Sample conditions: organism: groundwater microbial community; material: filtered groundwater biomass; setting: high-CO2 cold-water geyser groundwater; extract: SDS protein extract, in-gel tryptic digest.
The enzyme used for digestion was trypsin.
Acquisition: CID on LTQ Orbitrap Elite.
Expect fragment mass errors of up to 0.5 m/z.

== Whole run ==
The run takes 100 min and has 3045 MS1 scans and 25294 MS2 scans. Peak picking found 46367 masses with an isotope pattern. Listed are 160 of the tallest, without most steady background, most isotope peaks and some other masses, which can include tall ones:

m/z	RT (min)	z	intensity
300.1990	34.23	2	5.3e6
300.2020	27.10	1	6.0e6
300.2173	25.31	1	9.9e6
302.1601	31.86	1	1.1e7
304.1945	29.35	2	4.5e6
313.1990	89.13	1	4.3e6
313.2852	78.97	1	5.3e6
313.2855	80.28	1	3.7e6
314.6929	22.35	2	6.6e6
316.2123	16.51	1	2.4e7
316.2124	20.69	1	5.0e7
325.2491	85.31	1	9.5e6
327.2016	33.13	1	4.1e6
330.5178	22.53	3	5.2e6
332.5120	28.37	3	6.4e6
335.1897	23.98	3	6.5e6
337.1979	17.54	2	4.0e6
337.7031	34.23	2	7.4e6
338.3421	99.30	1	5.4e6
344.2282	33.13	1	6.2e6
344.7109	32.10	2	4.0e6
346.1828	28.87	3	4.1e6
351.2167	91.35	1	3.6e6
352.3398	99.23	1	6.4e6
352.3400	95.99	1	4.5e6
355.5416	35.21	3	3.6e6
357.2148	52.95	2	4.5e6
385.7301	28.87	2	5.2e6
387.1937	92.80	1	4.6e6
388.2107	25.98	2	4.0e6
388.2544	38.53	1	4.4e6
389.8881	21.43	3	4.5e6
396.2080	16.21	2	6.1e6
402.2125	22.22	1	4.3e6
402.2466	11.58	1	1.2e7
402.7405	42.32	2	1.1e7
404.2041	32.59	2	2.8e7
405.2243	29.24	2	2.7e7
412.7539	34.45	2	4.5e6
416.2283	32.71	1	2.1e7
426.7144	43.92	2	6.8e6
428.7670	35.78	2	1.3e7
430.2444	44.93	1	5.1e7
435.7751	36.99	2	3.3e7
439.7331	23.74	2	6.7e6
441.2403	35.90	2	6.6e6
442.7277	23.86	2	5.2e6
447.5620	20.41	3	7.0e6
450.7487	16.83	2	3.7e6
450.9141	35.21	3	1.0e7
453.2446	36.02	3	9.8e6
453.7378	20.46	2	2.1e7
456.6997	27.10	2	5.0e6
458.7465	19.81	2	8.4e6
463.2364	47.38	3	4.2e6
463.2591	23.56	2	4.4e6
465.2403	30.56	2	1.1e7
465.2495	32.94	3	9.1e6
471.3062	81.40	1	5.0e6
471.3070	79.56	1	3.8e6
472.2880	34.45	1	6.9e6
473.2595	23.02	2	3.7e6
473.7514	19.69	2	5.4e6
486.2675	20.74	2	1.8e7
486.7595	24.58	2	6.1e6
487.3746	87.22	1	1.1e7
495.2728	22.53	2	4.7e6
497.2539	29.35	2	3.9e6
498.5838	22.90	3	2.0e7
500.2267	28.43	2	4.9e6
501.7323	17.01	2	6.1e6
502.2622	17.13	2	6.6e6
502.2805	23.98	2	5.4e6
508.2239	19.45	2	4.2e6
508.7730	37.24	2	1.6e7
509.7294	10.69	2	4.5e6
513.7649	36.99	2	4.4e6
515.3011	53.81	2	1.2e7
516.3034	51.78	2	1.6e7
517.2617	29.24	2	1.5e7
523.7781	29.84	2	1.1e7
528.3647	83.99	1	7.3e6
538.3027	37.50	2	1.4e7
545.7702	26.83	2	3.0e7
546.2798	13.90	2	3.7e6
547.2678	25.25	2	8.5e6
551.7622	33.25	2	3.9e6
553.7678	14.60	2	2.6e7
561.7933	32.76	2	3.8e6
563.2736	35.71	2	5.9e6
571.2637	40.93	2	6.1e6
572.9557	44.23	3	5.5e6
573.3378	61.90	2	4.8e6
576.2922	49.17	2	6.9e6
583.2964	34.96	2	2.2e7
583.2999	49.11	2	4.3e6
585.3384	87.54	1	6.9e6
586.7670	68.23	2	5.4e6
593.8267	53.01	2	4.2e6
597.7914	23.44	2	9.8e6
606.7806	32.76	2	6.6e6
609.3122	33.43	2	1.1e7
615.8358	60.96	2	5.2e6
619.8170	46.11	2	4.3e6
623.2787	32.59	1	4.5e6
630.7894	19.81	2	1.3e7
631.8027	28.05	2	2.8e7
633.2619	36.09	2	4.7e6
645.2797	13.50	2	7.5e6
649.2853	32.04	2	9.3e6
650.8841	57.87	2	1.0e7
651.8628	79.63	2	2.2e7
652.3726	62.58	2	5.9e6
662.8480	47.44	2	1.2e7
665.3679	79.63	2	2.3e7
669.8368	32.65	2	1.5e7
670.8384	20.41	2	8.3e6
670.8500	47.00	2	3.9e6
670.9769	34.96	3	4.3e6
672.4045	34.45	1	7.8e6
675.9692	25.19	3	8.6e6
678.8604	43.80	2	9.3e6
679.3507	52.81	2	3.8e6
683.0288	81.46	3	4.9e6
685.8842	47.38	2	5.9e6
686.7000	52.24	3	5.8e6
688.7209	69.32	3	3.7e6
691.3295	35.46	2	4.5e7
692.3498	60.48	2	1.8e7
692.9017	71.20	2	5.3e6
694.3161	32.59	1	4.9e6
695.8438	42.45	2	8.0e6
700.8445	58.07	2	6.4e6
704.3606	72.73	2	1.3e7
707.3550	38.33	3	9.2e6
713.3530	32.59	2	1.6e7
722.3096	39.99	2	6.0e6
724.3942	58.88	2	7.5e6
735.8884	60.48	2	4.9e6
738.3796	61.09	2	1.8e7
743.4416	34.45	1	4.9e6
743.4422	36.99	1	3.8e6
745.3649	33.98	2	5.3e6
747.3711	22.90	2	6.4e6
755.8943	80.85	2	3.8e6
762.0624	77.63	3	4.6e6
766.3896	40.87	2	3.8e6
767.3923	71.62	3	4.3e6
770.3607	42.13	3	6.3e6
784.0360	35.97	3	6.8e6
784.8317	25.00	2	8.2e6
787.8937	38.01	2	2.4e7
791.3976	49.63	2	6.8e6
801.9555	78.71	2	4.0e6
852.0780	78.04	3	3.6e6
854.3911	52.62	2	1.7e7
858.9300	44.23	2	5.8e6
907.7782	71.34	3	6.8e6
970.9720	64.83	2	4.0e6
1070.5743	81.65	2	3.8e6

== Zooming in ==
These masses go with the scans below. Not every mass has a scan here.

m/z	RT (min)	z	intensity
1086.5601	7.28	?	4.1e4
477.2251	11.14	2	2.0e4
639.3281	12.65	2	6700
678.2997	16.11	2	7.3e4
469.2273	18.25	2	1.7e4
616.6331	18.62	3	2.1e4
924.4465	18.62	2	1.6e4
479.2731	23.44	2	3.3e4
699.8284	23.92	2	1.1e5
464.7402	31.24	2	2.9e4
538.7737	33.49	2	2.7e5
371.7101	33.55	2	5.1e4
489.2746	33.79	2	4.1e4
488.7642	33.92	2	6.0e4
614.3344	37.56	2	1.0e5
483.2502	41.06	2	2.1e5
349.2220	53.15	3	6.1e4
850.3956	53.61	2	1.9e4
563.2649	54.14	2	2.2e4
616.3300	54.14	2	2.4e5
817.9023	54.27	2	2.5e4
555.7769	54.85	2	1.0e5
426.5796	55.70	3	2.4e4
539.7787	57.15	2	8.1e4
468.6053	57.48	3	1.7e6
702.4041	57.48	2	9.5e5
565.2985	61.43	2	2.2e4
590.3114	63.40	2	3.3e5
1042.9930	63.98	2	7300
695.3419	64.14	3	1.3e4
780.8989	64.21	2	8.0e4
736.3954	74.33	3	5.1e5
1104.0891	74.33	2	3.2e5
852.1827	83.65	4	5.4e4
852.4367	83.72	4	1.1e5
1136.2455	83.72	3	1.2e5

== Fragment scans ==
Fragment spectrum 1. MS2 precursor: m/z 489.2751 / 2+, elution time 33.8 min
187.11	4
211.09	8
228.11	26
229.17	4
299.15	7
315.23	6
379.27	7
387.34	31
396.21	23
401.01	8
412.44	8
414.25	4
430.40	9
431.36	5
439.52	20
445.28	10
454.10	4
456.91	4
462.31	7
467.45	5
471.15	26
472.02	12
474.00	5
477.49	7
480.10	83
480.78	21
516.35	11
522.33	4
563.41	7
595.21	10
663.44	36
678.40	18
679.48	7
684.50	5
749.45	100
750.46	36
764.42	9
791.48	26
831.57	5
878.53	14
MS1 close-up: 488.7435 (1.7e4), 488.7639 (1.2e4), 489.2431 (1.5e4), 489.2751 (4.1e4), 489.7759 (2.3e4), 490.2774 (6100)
Assignments:
445.28: y4
516.35: y5 +A
663.44: y6 +F
791.48: y7 +Q
396.21: y7^2
878.53: y8 +S
187.11: b2 +VS
315.23: b3 +Q
462.31: b4 +F
831.57: b8
480.10: parent-H2O^2
Ranked matches:
1) VSQFANALK, probability 0.95

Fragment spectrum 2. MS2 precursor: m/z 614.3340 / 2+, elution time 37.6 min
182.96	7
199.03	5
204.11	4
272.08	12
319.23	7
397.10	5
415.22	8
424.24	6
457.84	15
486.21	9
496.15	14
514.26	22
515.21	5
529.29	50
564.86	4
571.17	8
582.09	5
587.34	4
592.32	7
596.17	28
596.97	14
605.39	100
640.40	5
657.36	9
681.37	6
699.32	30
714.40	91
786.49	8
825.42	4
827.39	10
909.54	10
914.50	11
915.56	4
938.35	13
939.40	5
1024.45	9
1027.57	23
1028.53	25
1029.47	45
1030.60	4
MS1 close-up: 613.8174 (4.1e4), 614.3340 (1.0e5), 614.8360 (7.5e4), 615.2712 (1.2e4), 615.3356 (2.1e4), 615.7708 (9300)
Assignments:
204.11: y2 +GK
319.23: y3 +D
529.29: y5 +PI
657.36: y6 +Q
714.40: y7 +G
827.39: y8 +L
914.50: y9 +S
457.84: y9^2
1029.47: y10 +N[Deamidated]
564.86: y11^2 +V
199.03: b2 +VV
514.26: b5 +N[Deamidated]SL
571.17: b6 +G
699.32: b7 +Q
909.54: b9 +PI
1024.45: b10 +D
415.22: y4-NH3
640.40: y6-NH3
496.15: b5-H2O
681.37: b7-H2O
486.21: a5
605.39: parent-H2O^2
915.56: y9 13C
1030.60: y10 13C
Ranked matches:
1) VVN[Deamidated]SLGQPIDGK, probability 0.99

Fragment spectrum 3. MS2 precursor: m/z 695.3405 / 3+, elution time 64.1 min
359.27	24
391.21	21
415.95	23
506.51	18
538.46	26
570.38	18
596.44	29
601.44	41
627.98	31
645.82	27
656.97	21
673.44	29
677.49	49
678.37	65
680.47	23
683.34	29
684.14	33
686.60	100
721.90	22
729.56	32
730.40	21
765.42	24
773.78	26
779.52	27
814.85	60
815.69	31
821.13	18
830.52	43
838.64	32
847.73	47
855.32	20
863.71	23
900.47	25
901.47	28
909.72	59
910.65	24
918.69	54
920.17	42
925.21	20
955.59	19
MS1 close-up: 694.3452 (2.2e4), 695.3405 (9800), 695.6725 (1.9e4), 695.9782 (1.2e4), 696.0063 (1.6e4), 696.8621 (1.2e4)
Assignments:
359.27: y3 +LAR
601.44: y5 +NQ
729.56: y6 +Q
830.52: y7 +T
415.95: y7^2
901.47: y8 +A
847.73: y15^2
918.69: y17^2 +AA
391.21: b4
538.46: b5 +F
627.98: b12^2
678.37: b13^2 +T
863.71: b16^2 +QNQ
920.17: b17^2 +L
955.59: b18^2 +A
506.51: y9-H2O^2
Ranked matches:
1) TFAAFSSDLDQATQNQLAR, probability 0.99

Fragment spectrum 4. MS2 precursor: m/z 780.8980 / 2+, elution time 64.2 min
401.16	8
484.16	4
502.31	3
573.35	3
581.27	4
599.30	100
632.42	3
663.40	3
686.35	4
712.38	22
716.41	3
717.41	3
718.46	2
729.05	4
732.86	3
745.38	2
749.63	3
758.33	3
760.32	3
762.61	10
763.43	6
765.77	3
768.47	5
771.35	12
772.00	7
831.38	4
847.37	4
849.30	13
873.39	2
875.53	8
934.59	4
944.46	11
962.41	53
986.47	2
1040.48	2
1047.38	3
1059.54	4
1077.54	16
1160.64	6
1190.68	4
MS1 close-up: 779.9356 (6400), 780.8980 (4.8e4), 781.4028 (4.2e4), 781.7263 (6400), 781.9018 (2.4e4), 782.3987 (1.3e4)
Assignments:
401.16: y3 +PER
502.31: y4 +T
712.38: y6 +IP
875.53: y7 +Y
962.41: y8 +S
1077.54: y9 +D
1190.68: y10 +L
686.35: b7
849.30: b8 +Y
1160.64: b11 +IPT
831.38: b8-H2O
599.30: y5 or b6
944.46: b9-H2O or y8-H2O
772.00: parent-H2O^2
Ranked matches:
1) LADALDSYIPTPER, probability 0.99

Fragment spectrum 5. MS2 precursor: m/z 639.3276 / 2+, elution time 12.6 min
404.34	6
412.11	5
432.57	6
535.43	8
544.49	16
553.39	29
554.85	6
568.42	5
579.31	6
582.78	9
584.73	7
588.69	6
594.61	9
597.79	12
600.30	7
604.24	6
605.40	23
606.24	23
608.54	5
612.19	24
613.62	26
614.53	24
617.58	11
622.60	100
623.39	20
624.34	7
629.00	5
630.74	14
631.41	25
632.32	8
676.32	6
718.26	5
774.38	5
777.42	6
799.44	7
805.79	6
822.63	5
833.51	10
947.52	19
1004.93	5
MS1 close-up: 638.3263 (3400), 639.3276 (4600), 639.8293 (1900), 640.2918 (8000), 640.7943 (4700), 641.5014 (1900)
Assignments: nothing assigned
Ranked matches: no peptide assigned

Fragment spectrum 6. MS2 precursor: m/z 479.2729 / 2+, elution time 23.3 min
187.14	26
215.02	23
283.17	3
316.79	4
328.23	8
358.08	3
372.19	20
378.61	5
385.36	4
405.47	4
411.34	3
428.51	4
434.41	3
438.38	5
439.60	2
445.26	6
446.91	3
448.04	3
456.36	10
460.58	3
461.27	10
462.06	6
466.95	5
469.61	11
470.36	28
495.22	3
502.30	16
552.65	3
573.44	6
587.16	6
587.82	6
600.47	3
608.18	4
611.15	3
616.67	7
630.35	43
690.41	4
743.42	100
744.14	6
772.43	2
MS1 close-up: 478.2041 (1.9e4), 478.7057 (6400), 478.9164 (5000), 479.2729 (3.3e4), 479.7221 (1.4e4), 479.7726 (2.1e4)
Assignments:
445.26: y4
502.30: y5 +G
573.44: y6 +A
630.35: y7 +G
743.42: y8 +I
372.19: y8^2
215.02: b2 +TI
328.23: b3 +I
385.36: b4 +G
456.36: b5 +A
600.47: b7 +GS
438.38: b5-H2O
187.14: a2
470.36: parent-H2O^2
Ranked matches:
1) TIIGAGSPNK, probability 0.99

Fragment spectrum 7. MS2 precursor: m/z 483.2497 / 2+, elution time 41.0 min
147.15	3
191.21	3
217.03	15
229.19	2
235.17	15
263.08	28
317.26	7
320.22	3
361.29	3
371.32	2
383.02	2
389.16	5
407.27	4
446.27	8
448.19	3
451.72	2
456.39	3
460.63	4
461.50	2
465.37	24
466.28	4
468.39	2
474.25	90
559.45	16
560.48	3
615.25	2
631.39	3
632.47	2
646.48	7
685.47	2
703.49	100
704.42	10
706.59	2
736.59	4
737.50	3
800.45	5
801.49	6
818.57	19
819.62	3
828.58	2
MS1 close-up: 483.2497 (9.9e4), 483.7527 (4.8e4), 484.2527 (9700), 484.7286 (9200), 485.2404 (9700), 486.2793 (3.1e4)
Assignments:
147.15: y1 +K
317.26: y3 +GI
446.27: y4 +E
559.45: y5 +L
646.48: y6 +S
703.49: y7 +G
818.57: y8 +D
263.08: b2 +FD
320.22: b3 +G
407.27: b4 +S
685.47: y7-H2O
800.45: y8-H2O
389.16: b4-H2O
631.39: b6-H2O
235.17: a2
474.25: parent-H2O^2
560.48: y5 13C
704.42: y7 13C
Ranked matches:
1) FDGSLEGIK, probability 0.99

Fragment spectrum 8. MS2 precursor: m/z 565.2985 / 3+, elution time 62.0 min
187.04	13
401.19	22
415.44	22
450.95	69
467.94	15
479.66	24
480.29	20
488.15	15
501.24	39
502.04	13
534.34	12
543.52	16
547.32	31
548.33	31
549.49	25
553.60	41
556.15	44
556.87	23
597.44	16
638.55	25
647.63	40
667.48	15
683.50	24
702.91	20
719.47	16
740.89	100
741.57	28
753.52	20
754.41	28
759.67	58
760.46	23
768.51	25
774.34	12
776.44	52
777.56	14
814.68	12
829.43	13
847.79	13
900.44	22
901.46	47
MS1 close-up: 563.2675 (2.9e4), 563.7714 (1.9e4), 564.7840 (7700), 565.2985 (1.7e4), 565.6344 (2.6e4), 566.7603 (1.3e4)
Assignments: nothing assigned
Ranked matches: no reliable match

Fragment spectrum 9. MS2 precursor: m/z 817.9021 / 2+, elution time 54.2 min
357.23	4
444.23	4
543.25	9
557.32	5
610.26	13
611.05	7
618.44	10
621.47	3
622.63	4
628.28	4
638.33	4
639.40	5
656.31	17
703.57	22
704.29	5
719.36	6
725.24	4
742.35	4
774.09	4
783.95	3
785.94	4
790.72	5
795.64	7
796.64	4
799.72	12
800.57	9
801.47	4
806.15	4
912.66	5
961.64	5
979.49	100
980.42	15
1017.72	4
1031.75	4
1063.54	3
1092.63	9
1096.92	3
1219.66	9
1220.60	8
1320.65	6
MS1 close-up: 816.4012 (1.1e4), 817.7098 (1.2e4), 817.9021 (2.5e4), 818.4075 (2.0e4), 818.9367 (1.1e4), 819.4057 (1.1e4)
Assignments:
618.44: y5
719.36: y6 +T
979.49: y8 +PY
1092.63: y9 +I
1320.65: y11 +EV
444.23: b3 +WQE
543.25: b4 +V
656.31: b5 +I
638.33: b5-H2O
639.40: b5-NH3
628.28: a5
980.42: y8 13C
Ranked matches:
1) WQEVIPYTPAM[Oxidation]QR, probability 0.90

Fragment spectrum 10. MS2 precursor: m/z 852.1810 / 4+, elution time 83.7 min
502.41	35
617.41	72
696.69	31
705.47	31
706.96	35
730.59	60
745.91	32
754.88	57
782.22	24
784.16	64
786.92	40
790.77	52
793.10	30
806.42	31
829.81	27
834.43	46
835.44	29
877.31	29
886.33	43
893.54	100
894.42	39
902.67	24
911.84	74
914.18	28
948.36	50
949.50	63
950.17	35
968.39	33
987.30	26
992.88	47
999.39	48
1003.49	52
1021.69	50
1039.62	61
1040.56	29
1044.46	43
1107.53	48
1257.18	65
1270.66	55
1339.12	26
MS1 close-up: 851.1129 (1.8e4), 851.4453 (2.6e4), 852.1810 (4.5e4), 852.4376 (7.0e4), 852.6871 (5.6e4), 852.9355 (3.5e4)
Assignments:
502.41: y4
617.41: y5 +D
730.59: y6 +L
893.54: y7 +Y
1107.53: y9 +DV
1270.66: y10 +Y
793.10: y13^2 +NSL
914.18: y15^2 +EI
949.50: y16^2 +A
999.39: y17^2 +V
1039.62: b10
705.47: b14^2
754.88: b15^2 +V
790.77: b16^2 +A
911.84: b18^2 +EI
1257.18: b24^2
1339.12: b25^2 +Y
902.67: b18-H2O^2
894.42: y7 13C
1040.56: b10 13C
Ranked matches:
1) EFAIVALHSAPSDAVAEINSLYDVYLDVQQK, probability 0.90

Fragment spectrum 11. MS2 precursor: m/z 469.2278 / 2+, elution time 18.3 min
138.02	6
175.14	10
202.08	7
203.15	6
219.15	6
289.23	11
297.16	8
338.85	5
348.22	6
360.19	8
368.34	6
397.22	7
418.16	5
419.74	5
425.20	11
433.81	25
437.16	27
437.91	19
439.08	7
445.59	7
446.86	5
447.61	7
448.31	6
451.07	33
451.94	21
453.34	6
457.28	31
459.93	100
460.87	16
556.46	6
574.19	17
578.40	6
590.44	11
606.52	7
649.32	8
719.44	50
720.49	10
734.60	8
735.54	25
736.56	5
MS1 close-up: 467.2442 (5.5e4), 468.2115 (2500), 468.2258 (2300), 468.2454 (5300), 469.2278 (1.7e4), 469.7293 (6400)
Assignments:
289.23: y3 +AAK
360.19: y4 +A
590.44: y6 +MV
719.44: y7 +E
433.81: y8^2 +M[Oxidation]
219.15: b2 +AM[Oxidation]
348.22: b3 +E
578.40: b5 +MV
649.32: b6 +A
202.08: b2-NH3
459.93: parent-H2O^2
720.49: y7 13C
Ranked matches:
1) AM[Oxidation]EMVAAAK, probability 0.95
2) AMEM[Oxidation]VAAAK, probability 0.05

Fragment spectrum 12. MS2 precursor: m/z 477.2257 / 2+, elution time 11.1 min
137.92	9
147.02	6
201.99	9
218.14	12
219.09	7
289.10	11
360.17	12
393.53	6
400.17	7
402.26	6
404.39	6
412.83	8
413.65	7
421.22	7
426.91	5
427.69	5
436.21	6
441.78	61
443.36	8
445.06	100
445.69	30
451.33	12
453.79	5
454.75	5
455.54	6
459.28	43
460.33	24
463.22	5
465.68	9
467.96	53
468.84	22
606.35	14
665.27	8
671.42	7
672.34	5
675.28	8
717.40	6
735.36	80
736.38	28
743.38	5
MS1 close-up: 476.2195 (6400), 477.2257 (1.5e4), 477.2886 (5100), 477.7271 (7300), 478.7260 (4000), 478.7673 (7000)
Relative to scan 11, the neutral mass is about 16.00 Da heavier. Recurring here: scan 11's b2, y3 and y4. Shifted by that mass, divided by the ion's charge: that scan's b6 to 665.27, y6 to 606.35, y7 to 735.36, y8^2 to 441.78.
Assignments:
147.02: y1 +K
218.14: y2 +A
289.10: y3 +A
360.17: y4 +A
459.28: y5 +V
606.35: y6 +M[Oxidation]
735.36: y7 +E
441.78: y8^2 +M[Oxidation]
219.09: b2 +AM[Oxidation]
665.27: b6
717.40: y7-H2O
467.96: parent-H2O^2
Ranked matches:
1) AM[Oxidation]EM[Oxidation]VAAAK, probability 0.99

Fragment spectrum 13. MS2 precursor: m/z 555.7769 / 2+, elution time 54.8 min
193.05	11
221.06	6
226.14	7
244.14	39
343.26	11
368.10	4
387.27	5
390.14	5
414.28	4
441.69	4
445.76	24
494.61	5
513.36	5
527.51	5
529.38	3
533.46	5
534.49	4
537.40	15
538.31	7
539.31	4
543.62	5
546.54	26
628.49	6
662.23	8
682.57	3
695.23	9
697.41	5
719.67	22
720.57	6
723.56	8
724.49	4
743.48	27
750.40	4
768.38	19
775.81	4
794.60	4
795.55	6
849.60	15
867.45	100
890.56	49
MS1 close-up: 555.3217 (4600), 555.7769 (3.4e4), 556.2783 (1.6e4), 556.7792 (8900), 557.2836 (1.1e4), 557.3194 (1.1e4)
Assignments:
244.14: y2 +PK
343.26: y3 +V
414.28: y4 +A
513.36: y5 +V
628.49: y6 +D
743.48: y7 +D
890.56: y8 +F
445.76: y8^2
527.51: y9^2 +Y
221.06: b2 +GY
368.10: b3 +F
697.41: b6 +DDV
768.38: b7 +A
867.45: b8 +V
226.14: y2-H2O
750.40: b7-H2O
193.05: a2
Ranked matches:
1) GYFDDVAVPK, probability 0.99

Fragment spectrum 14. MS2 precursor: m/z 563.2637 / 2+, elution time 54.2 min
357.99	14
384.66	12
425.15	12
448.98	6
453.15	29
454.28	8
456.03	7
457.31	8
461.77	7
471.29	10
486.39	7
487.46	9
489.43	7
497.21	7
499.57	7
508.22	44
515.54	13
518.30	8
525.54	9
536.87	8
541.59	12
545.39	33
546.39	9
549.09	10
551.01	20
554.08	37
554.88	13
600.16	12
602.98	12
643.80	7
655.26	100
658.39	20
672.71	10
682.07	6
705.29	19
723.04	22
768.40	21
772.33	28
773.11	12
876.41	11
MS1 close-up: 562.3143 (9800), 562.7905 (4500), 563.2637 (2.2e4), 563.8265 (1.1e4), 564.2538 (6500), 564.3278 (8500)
Assignments:
508.22: y4
655.26: y5 +F
768.40: y6 +L
384.66: y6^2
471.29: b4
453.15: b4-H2O
554.08: parent-H2O^2
454.28: b4-H2O 13C
Ranked matches:
1) EDLLFDM[Oxidation]AR, probability 0.90

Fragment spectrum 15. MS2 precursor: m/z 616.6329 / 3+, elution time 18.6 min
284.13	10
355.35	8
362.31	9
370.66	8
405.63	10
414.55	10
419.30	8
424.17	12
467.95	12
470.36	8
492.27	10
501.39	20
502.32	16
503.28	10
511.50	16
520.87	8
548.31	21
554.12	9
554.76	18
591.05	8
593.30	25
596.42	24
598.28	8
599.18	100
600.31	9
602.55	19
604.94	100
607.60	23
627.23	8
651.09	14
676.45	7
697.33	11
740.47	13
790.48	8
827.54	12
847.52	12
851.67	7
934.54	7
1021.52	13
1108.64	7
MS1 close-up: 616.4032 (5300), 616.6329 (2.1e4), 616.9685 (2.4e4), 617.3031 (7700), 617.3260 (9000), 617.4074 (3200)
Assignments:
362.31: y3 +SQK
419.30: y4 +G
548.31: y5 +E
676.45: y6 +Q
790.48: y7 +N
847.52: y8 +G
424.17: y8^2
934.54: y9 +S
467.95: y9^2
1021.52: y10 +S
511.50: y10^2
1108.64: y11 +S
554.76: y11^2
697.33: y14^2 +GN[Deamidated]L
627.23: b6
740.47: b7 +L
827.54: b8 +S
414.55: b8^2
501.39: b10^2 +SS
651.09: b13^2 +GNQ
851.67: b17^2
602.55: y12-H2O^2
492.27: b10-H2O^2
520.87: b11-H2O^2
Ranked matches:
1) LGRQGN[Deamidated]LSSSGNQEGSQK, probability 0.85
2) LGRQ[Deamidated]GNLSSSGNQEGSQK, probability 0.10

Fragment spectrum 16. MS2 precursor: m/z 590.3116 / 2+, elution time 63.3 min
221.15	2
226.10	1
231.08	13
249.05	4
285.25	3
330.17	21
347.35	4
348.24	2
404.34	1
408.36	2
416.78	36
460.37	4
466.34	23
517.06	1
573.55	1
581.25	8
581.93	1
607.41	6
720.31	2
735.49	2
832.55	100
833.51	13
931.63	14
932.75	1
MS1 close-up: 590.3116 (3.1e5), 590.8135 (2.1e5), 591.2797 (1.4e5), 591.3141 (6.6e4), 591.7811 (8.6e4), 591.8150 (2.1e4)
Assignments:
347.35: y3 +GDR
460.37: y4 +I
607.41: y5 +F
735.49: y6 +Q
832.55: y7 +P
416.78: y7^2
931.63: y8 +V
466.34: y8^2
249.05: b2 +FT
348.24: b3 +V
231.08: b2-H2O
330.17: y3-NH3 or b3-H2O
581.25: parent-H2O^2
932.75: y8 13C
Ranked matches:
1) FTVPQFIGDR, probability 0.99

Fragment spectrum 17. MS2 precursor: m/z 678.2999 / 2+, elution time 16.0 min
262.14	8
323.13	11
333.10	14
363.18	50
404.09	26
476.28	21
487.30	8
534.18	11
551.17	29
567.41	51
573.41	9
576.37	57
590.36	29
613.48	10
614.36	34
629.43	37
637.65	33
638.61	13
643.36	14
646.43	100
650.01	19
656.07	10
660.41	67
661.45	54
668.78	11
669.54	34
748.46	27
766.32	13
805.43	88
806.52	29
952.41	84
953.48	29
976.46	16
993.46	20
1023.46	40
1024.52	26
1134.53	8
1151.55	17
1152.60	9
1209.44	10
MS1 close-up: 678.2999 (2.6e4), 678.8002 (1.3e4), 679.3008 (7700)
Assignments:
262.14: y2 +DK
363.18: y3 +T
476.28: y4 +L
590.36: y5 +N
748.46: y7 +SA
805.43: y8 +G
952.41: y9 +M[Oxidation]
1023.46: y10 +A
1151.55: y11 +Q
576.37: y11^2
650.01: y12^2 +M[Oxidation]
333.10: b3 +GM[Oxidation]Q
404.09: b4 +A
551.17: b5 +M[Oxidation]
766.32: b8 +GSA
993.46: b10 +NL
1209.44: b12 +TD
643.36: y6-H2O
1134.53: y11-NH3
534.18: b5-NH3
976.46: b10-NH3
669.54: parent-H2O^2
806.52: y8 13C
953.48: y9 13C
1024.52: y10 13C
1152.60: y11 13C
Ranked matches:
1) GM[Oxidation]QAM[Oxidation]GSANLTDK, probability 0.99

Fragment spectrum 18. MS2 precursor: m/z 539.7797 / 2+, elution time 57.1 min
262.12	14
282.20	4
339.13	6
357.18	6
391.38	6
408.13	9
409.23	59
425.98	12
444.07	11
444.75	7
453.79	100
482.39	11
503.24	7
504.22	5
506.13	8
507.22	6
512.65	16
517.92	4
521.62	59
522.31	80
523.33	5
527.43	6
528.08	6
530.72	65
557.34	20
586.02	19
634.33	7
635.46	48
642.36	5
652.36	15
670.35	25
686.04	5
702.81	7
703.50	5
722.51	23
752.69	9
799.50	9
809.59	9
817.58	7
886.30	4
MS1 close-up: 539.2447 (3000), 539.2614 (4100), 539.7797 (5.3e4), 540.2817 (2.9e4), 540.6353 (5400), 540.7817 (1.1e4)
Assignments:
262.12: y2 +SR
409.23: y3 +F
522.31: y4 +I
635.46: y5 +L
722.51: y6 +S
809.59: y7 +S
453.79: y8^2 +P
482.39: y9^2 +G
357.18: b4
444.07: b5 +S
557.34: b6 +L
670.35: b7 +I
817.58: b8 +F
339.13: b4-H2O
652.36: b7-H2O
799.50: b8-H2O
642.36: a7
530.72: parent-H2O^2
523.33: y4 13C
Ranked matches:
1) DGPSSLIFSR, probability 0.99

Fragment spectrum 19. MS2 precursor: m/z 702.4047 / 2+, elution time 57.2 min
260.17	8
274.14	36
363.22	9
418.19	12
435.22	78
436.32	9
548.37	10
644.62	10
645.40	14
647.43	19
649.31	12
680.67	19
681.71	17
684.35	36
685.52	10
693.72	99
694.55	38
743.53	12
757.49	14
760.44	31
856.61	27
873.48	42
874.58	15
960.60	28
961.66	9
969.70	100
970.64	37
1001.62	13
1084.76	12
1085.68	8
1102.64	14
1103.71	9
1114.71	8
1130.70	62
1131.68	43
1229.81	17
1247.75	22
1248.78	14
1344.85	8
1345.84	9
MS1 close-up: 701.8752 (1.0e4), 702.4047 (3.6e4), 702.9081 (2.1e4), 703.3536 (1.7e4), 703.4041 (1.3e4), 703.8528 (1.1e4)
Assignments:
274.14: y2 +VR
757.49: y6
856.61: y7 +V
969.70: y8 +I
1084.76: y9 +D
1247.75: y10 +Y
435.22: b3 +RYD
548.37: b4 +I
647.43: b5 +V
760.44: b6 +L
873.48: b7 +I
1001.62: b8 +Q
1130.70: b9 +E
1229.81: b10 +V
418.19: b3-NH3
743.53: b6-NH3
1102.64: a9
693.72: parent-H2O^2
436.32: b3 13C
874.58: b7 13C
970.64: y8 13C
1085.68: y9 13C
1131.68: b9 13C
1248.78: y10 13C
Ranked matches:
1) RYDIVLIQEVR, probability 0.99

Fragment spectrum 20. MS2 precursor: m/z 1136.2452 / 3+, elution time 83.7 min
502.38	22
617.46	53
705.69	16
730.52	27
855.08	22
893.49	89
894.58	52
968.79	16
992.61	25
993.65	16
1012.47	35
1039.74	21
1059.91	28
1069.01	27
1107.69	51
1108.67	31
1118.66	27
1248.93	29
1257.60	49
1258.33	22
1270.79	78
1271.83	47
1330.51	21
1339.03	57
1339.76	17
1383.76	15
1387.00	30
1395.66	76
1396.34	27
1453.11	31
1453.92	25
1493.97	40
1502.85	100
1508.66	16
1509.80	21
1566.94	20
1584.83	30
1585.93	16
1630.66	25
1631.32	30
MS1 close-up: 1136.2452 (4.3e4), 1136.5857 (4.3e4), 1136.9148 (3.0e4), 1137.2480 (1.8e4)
Assignments: nothing assigned
Ranked matches: no peptide assigned

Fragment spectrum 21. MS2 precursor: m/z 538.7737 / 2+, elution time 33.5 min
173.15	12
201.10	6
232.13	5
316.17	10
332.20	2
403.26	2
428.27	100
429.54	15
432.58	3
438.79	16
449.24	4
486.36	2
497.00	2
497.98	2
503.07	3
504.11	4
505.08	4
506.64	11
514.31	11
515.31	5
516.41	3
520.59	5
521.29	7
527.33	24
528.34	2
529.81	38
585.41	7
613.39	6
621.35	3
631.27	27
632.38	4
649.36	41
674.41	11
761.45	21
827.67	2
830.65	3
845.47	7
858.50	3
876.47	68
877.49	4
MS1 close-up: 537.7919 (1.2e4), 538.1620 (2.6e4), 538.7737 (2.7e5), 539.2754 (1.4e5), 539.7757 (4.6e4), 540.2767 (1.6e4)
Assignments:
232.13: y2 +GR
428.27: y4 +PV
527.33: y5 +V
674.41: y6 +M[Oxidation]
761.45: y7 +S
876.47: y8 +D
438.79: y8^2
201.10: b2 +SI
316.17: b3 +D
403.26: b4 +S
649.36: b6 +M[Oxidation]V
845.47: b8 +PV
858.50: y8-H2O
631.27: b6-H2O
173.15: a2
621.35: a6
529.81: parent-H2O^2
528.34: y5 13C
632.38: b6-H2O 13C
877.49: y8 13C
Ranked matches:
1) SIDSM[Oxidation]VPVGR, probability 0.99

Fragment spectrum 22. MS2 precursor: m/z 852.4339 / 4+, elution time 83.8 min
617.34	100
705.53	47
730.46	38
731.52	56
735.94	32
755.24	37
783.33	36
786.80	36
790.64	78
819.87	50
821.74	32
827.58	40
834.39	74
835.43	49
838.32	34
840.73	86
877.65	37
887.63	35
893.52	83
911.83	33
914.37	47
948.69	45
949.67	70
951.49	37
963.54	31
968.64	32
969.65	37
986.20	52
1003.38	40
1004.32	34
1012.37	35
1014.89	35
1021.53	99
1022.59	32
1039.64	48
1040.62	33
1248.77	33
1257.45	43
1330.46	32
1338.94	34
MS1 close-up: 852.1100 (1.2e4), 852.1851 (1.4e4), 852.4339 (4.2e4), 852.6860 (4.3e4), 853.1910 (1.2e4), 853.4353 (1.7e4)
Assignments:
617.34: y5
730.46: y6 +L
893.52: y7 +Y
914.37: y15^2
968.64: b9
1039.64: b10 +A
705.53: b14^2
755.24: b15^2 +V
790.64: b16^2 +A
911.83: b18^2 +EI
1040.62: b10 13C
Ranked matches:
1) EFAIVALHSAPSDAVAEIN[Deamidated]SLYDVYLDVQQK, probability 0.40
2) EFAIVALHSAPSDAVAEINSLYDVYLDVQQK at M+1, probability 0.15

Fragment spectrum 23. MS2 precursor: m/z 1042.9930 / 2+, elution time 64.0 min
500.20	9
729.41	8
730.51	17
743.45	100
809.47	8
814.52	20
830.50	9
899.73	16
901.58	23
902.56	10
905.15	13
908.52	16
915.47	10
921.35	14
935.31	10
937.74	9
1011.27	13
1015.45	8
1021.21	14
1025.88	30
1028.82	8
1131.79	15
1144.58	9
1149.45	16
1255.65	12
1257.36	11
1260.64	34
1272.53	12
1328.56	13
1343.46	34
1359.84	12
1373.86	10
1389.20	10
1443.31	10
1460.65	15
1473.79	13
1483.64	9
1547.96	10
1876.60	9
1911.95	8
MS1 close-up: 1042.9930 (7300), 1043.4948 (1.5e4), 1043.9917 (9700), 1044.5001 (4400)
Assignments:
729.41: y6
830.50: y7 +T
901.58: y8 +A
1373.86: y12
1460.65: y13 +S
1547.96: y14 +S
1255.65: b12
809.47: b8-H2O
902.56: y8 13C
Ranked matches:
1) TFAAFSSDLDQ[Deamidated]ATQNQLAR, probability 0.45

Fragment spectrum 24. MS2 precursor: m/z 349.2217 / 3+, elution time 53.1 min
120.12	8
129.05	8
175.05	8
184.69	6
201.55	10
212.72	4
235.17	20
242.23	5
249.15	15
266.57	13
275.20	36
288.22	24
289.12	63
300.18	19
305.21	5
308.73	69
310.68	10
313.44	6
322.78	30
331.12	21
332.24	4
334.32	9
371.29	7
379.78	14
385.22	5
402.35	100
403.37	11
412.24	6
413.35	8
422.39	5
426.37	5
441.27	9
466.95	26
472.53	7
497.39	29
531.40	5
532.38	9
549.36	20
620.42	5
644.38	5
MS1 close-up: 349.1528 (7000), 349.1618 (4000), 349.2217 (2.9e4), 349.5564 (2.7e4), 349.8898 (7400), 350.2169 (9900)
Assignments:
175.05: y1 +R
288.22: y2 +I
402.35: y3 +N
549.36: y4 +F
275.20: y4^2
620.42: y5 +A
310.68: y5^2
466.95: y8^2 +KIA
242.23: b2 +LK
426.37: b4 +IA
497.39: b5 +A
249.15: b5^2
644.38: b6 +F
322.78: b6^2
379.78: b7^2 +N
385.22: y3-NH3
120.12: F immonium
403.37: y3 13C
Ranked matches:
1) LKIAAFNIR, probability 0.99

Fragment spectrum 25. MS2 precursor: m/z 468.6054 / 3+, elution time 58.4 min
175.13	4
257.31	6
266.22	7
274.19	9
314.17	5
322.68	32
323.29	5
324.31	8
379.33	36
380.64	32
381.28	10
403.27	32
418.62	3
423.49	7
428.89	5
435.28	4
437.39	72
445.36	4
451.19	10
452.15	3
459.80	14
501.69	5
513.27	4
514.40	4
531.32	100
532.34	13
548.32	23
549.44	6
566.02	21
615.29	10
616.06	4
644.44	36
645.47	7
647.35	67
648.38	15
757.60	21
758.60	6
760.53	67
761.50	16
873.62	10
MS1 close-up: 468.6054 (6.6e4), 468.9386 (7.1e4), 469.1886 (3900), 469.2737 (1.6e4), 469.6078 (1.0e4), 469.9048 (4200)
The same neutral mass as scan 19, at another charge. Shared peaks include that scan's b3, b4, b5, b6, b7, y2 and y6.
Assignments:
175.13: y1 +R
274.19: y2 +V
403.27: y3 +E
531.32: y4 +Q
266.22: y4^2
644.44: y5 +I
322.68: y5^2
757.60: y6 +L
379.33: y6^2
435.28: b3 +RYD
548.32: b4 +I
647.35: b5 +V
324.31: b5^2
760.53: b6 +L
380.64: b6^2
873.62: b7 +I
437.39: b7^2
566.02: b9^2 +QE
513.27: y4-H2O
615.29: b10^2 or y10-H2O^2
532.34: y4 13C
549.44: b4 13C
645.47: y5 13C
648.38: b5 13C
758.60: y6 13C
761.50: b6 13C
Ranked matches:
1) RYDIVLIQEVR, probability 0.99

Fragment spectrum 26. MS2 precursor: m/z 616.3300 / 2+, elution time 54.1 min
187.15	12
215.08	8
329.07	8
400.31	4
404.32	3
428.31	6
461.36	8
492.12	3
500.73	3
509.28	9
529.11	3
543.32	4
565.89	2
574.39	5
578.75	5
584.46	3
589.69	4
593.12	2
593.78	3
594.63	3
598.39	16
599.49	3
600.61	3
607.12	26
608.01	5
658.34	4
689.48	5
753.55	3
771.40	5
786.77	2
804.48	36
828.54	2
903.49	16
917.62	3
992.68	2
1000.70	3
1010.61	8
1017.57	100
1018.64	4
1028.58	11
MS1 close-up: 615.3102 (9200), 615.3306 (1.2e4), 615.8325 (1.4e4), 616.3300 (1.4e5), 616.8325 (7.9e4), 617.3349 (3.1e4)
Assignments:
404.32: y4
461.36: y5 +G
574.39: y6 +L
689.48: y7 +D
804.48: y8 +D
903.49: y9 +V
1017.57: y10 +N
509.28: y10^2
565.89: y11^2 +I
215.08: b2 +TI
428.31: b4 +NV
543.32: b5 +D
658.34: b6 +D
771.40: b7 +L
828.54: b8 +G
1028.58: b10 +SL
753.55: b7-H2O
1010.61: b10-H2O
400.31: a4
187.15: a2 or y2-NH3
607.12: parent-H2O^2
1018.64: y10 13C
Ranked matches:
1) TINVDDLGSLKG, probability 0.99

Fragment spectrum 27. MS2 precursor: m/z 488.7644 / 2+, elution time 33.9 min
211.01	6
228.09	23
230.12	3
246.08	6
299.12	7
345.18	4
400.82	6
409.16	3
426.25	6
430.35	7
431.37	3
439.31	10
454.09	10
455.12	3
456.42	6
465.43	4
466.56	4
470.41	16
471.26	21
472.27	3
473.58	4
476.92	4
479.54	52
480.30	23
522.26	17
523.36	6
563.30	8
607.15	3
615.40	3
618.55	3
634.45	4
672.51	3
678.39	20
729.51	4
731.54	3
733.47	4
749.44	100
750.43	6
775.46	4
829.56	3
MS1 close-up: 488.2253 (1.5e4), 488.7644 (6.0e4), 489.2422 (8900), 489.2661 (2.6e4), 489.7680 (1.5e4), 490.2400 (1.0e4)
Assignments: nothing assigned
Ranked matches: no confident match

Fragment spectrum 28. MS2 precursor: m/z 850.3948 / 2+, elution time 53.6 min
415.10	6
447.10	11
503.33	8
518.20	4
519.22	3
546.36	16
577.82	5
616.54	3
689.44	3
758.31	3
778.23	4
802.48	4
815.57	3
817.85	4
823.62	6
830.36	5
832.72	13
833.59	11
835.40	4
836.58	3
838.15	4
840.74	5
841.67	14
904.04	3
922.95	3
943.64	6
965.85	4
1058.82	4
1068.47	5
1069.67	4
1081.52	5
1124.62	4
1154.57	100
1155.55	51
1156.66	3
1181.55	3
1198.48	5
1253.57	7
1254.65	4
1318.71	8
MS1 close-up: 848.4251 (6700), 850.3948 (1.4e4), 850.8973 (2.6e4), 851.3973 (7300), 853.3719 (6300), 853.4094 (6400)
Assignments:
1154.57: y11
577.82: y11^2
447.10: b4
546.36: b5 +V
758.31: b7 +PD
518.20: a5
841.67: parent-H2O^2
1155.55: y11 13C
Ranked matches:
1) MDAEVPDVNIEGPDAK, probability 0.45

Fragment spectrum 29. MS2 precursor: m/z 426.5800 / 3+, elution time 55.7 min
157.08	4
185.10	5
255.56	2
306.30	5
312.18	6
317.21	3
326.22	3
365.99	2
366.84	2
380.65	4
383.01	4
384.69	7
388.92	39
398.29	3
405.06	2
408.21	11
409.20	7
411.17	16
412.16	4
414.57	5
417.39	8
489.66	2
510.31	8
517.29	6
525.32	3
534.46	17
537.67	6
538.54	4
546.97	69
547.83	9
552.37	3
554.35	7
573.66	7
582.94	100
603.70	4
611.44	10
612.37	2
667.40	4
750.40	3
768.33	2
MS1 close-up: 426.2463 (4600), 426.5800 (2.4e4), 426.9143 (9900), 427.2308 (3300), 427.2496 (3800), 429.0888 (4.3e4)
Assignments:
312.18: y2 +HR
411.17: y3 +V
510.31: y4 +V
611.44: y5 +T
306.30: y5^2
534.46: y9^2
582.94: y10^2 +P
388.92: y10^3
326.22: b3 +LPD
554.35: b5 +LD
667.40: b6 +I
768.33: b7 +T
384.69: b7^2
552.37: b10^2 +VVH
750.40: b7-H2O
412.16: y3 13C
612.37: y5 13C
Ranked matches:
1) LPDLDITVVHR, probability 0.99

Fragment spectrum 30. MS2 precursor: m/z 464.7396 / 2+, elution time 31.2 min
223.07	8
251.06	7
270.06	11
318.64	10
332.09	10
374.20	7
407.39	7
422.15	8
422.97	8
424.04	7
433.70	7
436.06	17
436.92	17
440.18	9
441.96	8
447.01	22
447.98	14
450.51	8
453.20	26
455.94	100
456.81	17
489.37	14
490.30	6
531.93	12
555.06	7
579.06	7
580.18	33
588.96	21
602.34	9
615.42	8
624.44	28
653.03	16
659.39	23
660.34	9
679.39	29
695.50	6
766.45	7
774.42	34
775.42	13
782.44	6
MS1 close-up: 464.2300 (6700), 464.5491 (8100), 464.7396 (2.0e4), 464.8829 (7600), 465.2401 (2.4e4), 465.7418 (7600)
Assignments:
374.20: y3 +INK
489.37: y4 +D
602.34: y5 +L
659.39: y6 +G
774.42: y7 +N[Deamidated]
270.06: b3 +GPN[Deamidated]
440.18: b5 +GL
782.44: b8 +DIN
422.15: b5-H2O
455.94: parent-H2O^2
660.34: y6 13C
775.42: y7 13C
Ranked matches:
1) GPN[Deamidated]GLDINK, probability 0.98

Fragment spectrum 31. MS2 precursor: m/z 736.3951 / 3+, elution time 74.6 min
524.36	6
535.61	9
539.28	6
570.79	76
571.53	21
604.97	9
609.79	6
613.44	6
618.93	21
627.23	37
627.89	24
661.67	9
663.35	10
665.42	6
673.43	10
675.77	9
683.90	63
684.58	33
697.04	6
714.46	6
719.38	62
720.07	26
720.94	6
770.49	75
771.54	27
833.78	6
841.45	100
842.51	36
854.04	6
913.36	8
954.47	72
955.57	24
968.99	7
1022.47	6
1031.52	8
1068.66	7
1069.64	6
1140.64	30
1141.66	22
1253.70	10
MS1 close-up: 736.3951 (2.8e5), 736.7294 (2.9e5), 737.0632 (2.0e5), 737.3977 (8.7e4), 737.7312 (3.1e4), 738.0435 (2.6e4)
Assignments:
954.47: y8
683.90: y12^2
719.38: y13^2 +A
770.49: b8
841.45: b9 +A
1140.64: b12 +LVS
570.79: b12^2
1031.52: b20^2
524.36: b6-NH3
627.23: y11^2 or b13^2
1253.70: b13 or y11
771.54: b8 13C
842.51: b9 13C
955.57: y8 13C
1141.66: b12 13C
Ranked matches:
1) NGQAGITKALVSITFDNSDKK, probability 0.90

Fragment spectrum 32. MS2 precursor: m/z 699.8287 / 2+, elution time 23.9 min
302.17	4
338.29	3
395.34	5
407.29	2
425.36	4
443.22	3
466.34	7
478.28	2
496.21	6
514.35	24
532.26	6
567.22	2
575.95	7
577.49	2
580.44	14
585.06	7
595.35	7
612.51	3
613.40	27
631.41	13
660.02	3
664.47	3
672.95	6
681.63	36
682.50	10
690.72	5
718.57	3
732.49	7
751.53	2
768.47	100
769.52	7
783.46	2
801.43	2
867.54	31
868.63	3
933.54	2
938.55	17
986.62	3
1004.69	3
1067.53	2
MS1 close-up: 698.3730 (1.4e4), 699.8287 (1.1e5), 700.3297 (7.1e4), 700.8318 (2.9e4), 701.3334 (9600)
Assignments:
338.29: y2 +YR
395.34: y3 +G
466.34: y4 +A
580.44: y5 +N
681.63: y6 +T
768.47: y7 +S
867.54: y8 +V
938.55: y9 +A
1067.53: y10 +E
585.06: y11^2 +T
532.26: b5
631.41: b6 +V
718.57: b7 +S
933.54: b9 +TN
1004.69: b10 +A
664.47: y6-NH3
751.53: y7-NH3
443.22: b4-H2O
514.35: b5-H2O
613.40: b6-H2O
801.43: b8-H2O
986.62: b10-H2O
682.50: y6 13C
769.52: y7 13C
868.63: y8 13C
Ranked matches:
1) ETTEAVSTNAGYR, probability 0.99

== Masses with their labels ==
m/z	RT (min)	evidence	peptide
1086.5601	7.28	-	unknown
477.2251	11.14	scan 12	AM[Oxidation]EM[Oxidation]VAAAK
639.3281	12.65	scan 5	unknown
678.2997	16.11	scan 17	GM[Oxidation]QAM[Oxidation]GSANLTDK
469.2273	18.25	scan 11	AM[Oxidation]EMVAAAK (site uncertain)
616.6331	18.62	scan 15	LGRQGN[Deamidated]LSSSGNQEGSQK (site uncertain)
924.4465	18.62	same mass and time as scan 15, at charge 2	LGRQGN[Deamidated]LSSSGNQEGSQK (site uncertain)
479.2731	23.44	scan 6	TIIGAGSPNK
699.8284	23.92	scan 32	ETTEAVSTNAGYR
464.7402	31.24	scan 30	GPN[Deamidated]GLDINK
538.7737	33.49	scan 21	SIDSM[Oxidation]VPVGR
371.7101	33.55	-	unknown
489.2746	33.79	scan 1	VSQFANALK
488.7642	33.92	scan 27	unknown
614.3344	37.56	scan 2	VVN[Deamidated]SLGQPIDGK
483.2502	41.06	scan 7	FDGSLEGIK
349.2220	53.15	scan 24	LKIAAFNIR
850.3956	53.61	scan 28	MDAEVPDVNIEGPDAK (only a guess)
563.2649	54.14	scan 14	EDLLFDM[Oxidation]AR
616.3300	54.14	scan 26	TINVDDLGSLKG
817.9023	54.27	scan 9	WQEVIPYTPAM[Oxidation]QR
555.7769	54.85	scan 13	GYFDDVAVPK
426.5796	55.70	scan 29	LPDLDITVVHR
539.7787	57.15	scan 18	DGPSSLIFSR
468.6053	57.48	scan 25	RYDIVLIQEVR
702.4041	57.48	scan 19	RYDIVLIQEVR
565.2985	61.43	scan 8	unknown
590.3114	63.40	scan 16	FTVPQFIGDR
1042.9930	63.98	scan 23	TFAAFSSDLDQ[Deamidated]ATQNQLAR (only a guess)
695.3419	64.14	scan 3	TFAAFSSDLDQATQNQLAR
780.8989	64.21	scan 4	LADALDSYIPTPER
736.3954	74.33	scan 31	NGQAGITKALVSITFDNSDKK
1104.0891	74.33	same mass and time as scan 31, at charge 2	NGQAGITKALVSITFDNSDKK
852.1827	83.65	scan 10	EFAIVALHSAPSDAVAEINSLYDVYLDVQQK
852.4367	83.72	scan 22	EFAIVALHSAPSDAVAEIN[Deamidated]SLYDVYLDVQQK (only a guess)
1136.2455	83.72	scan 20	unknown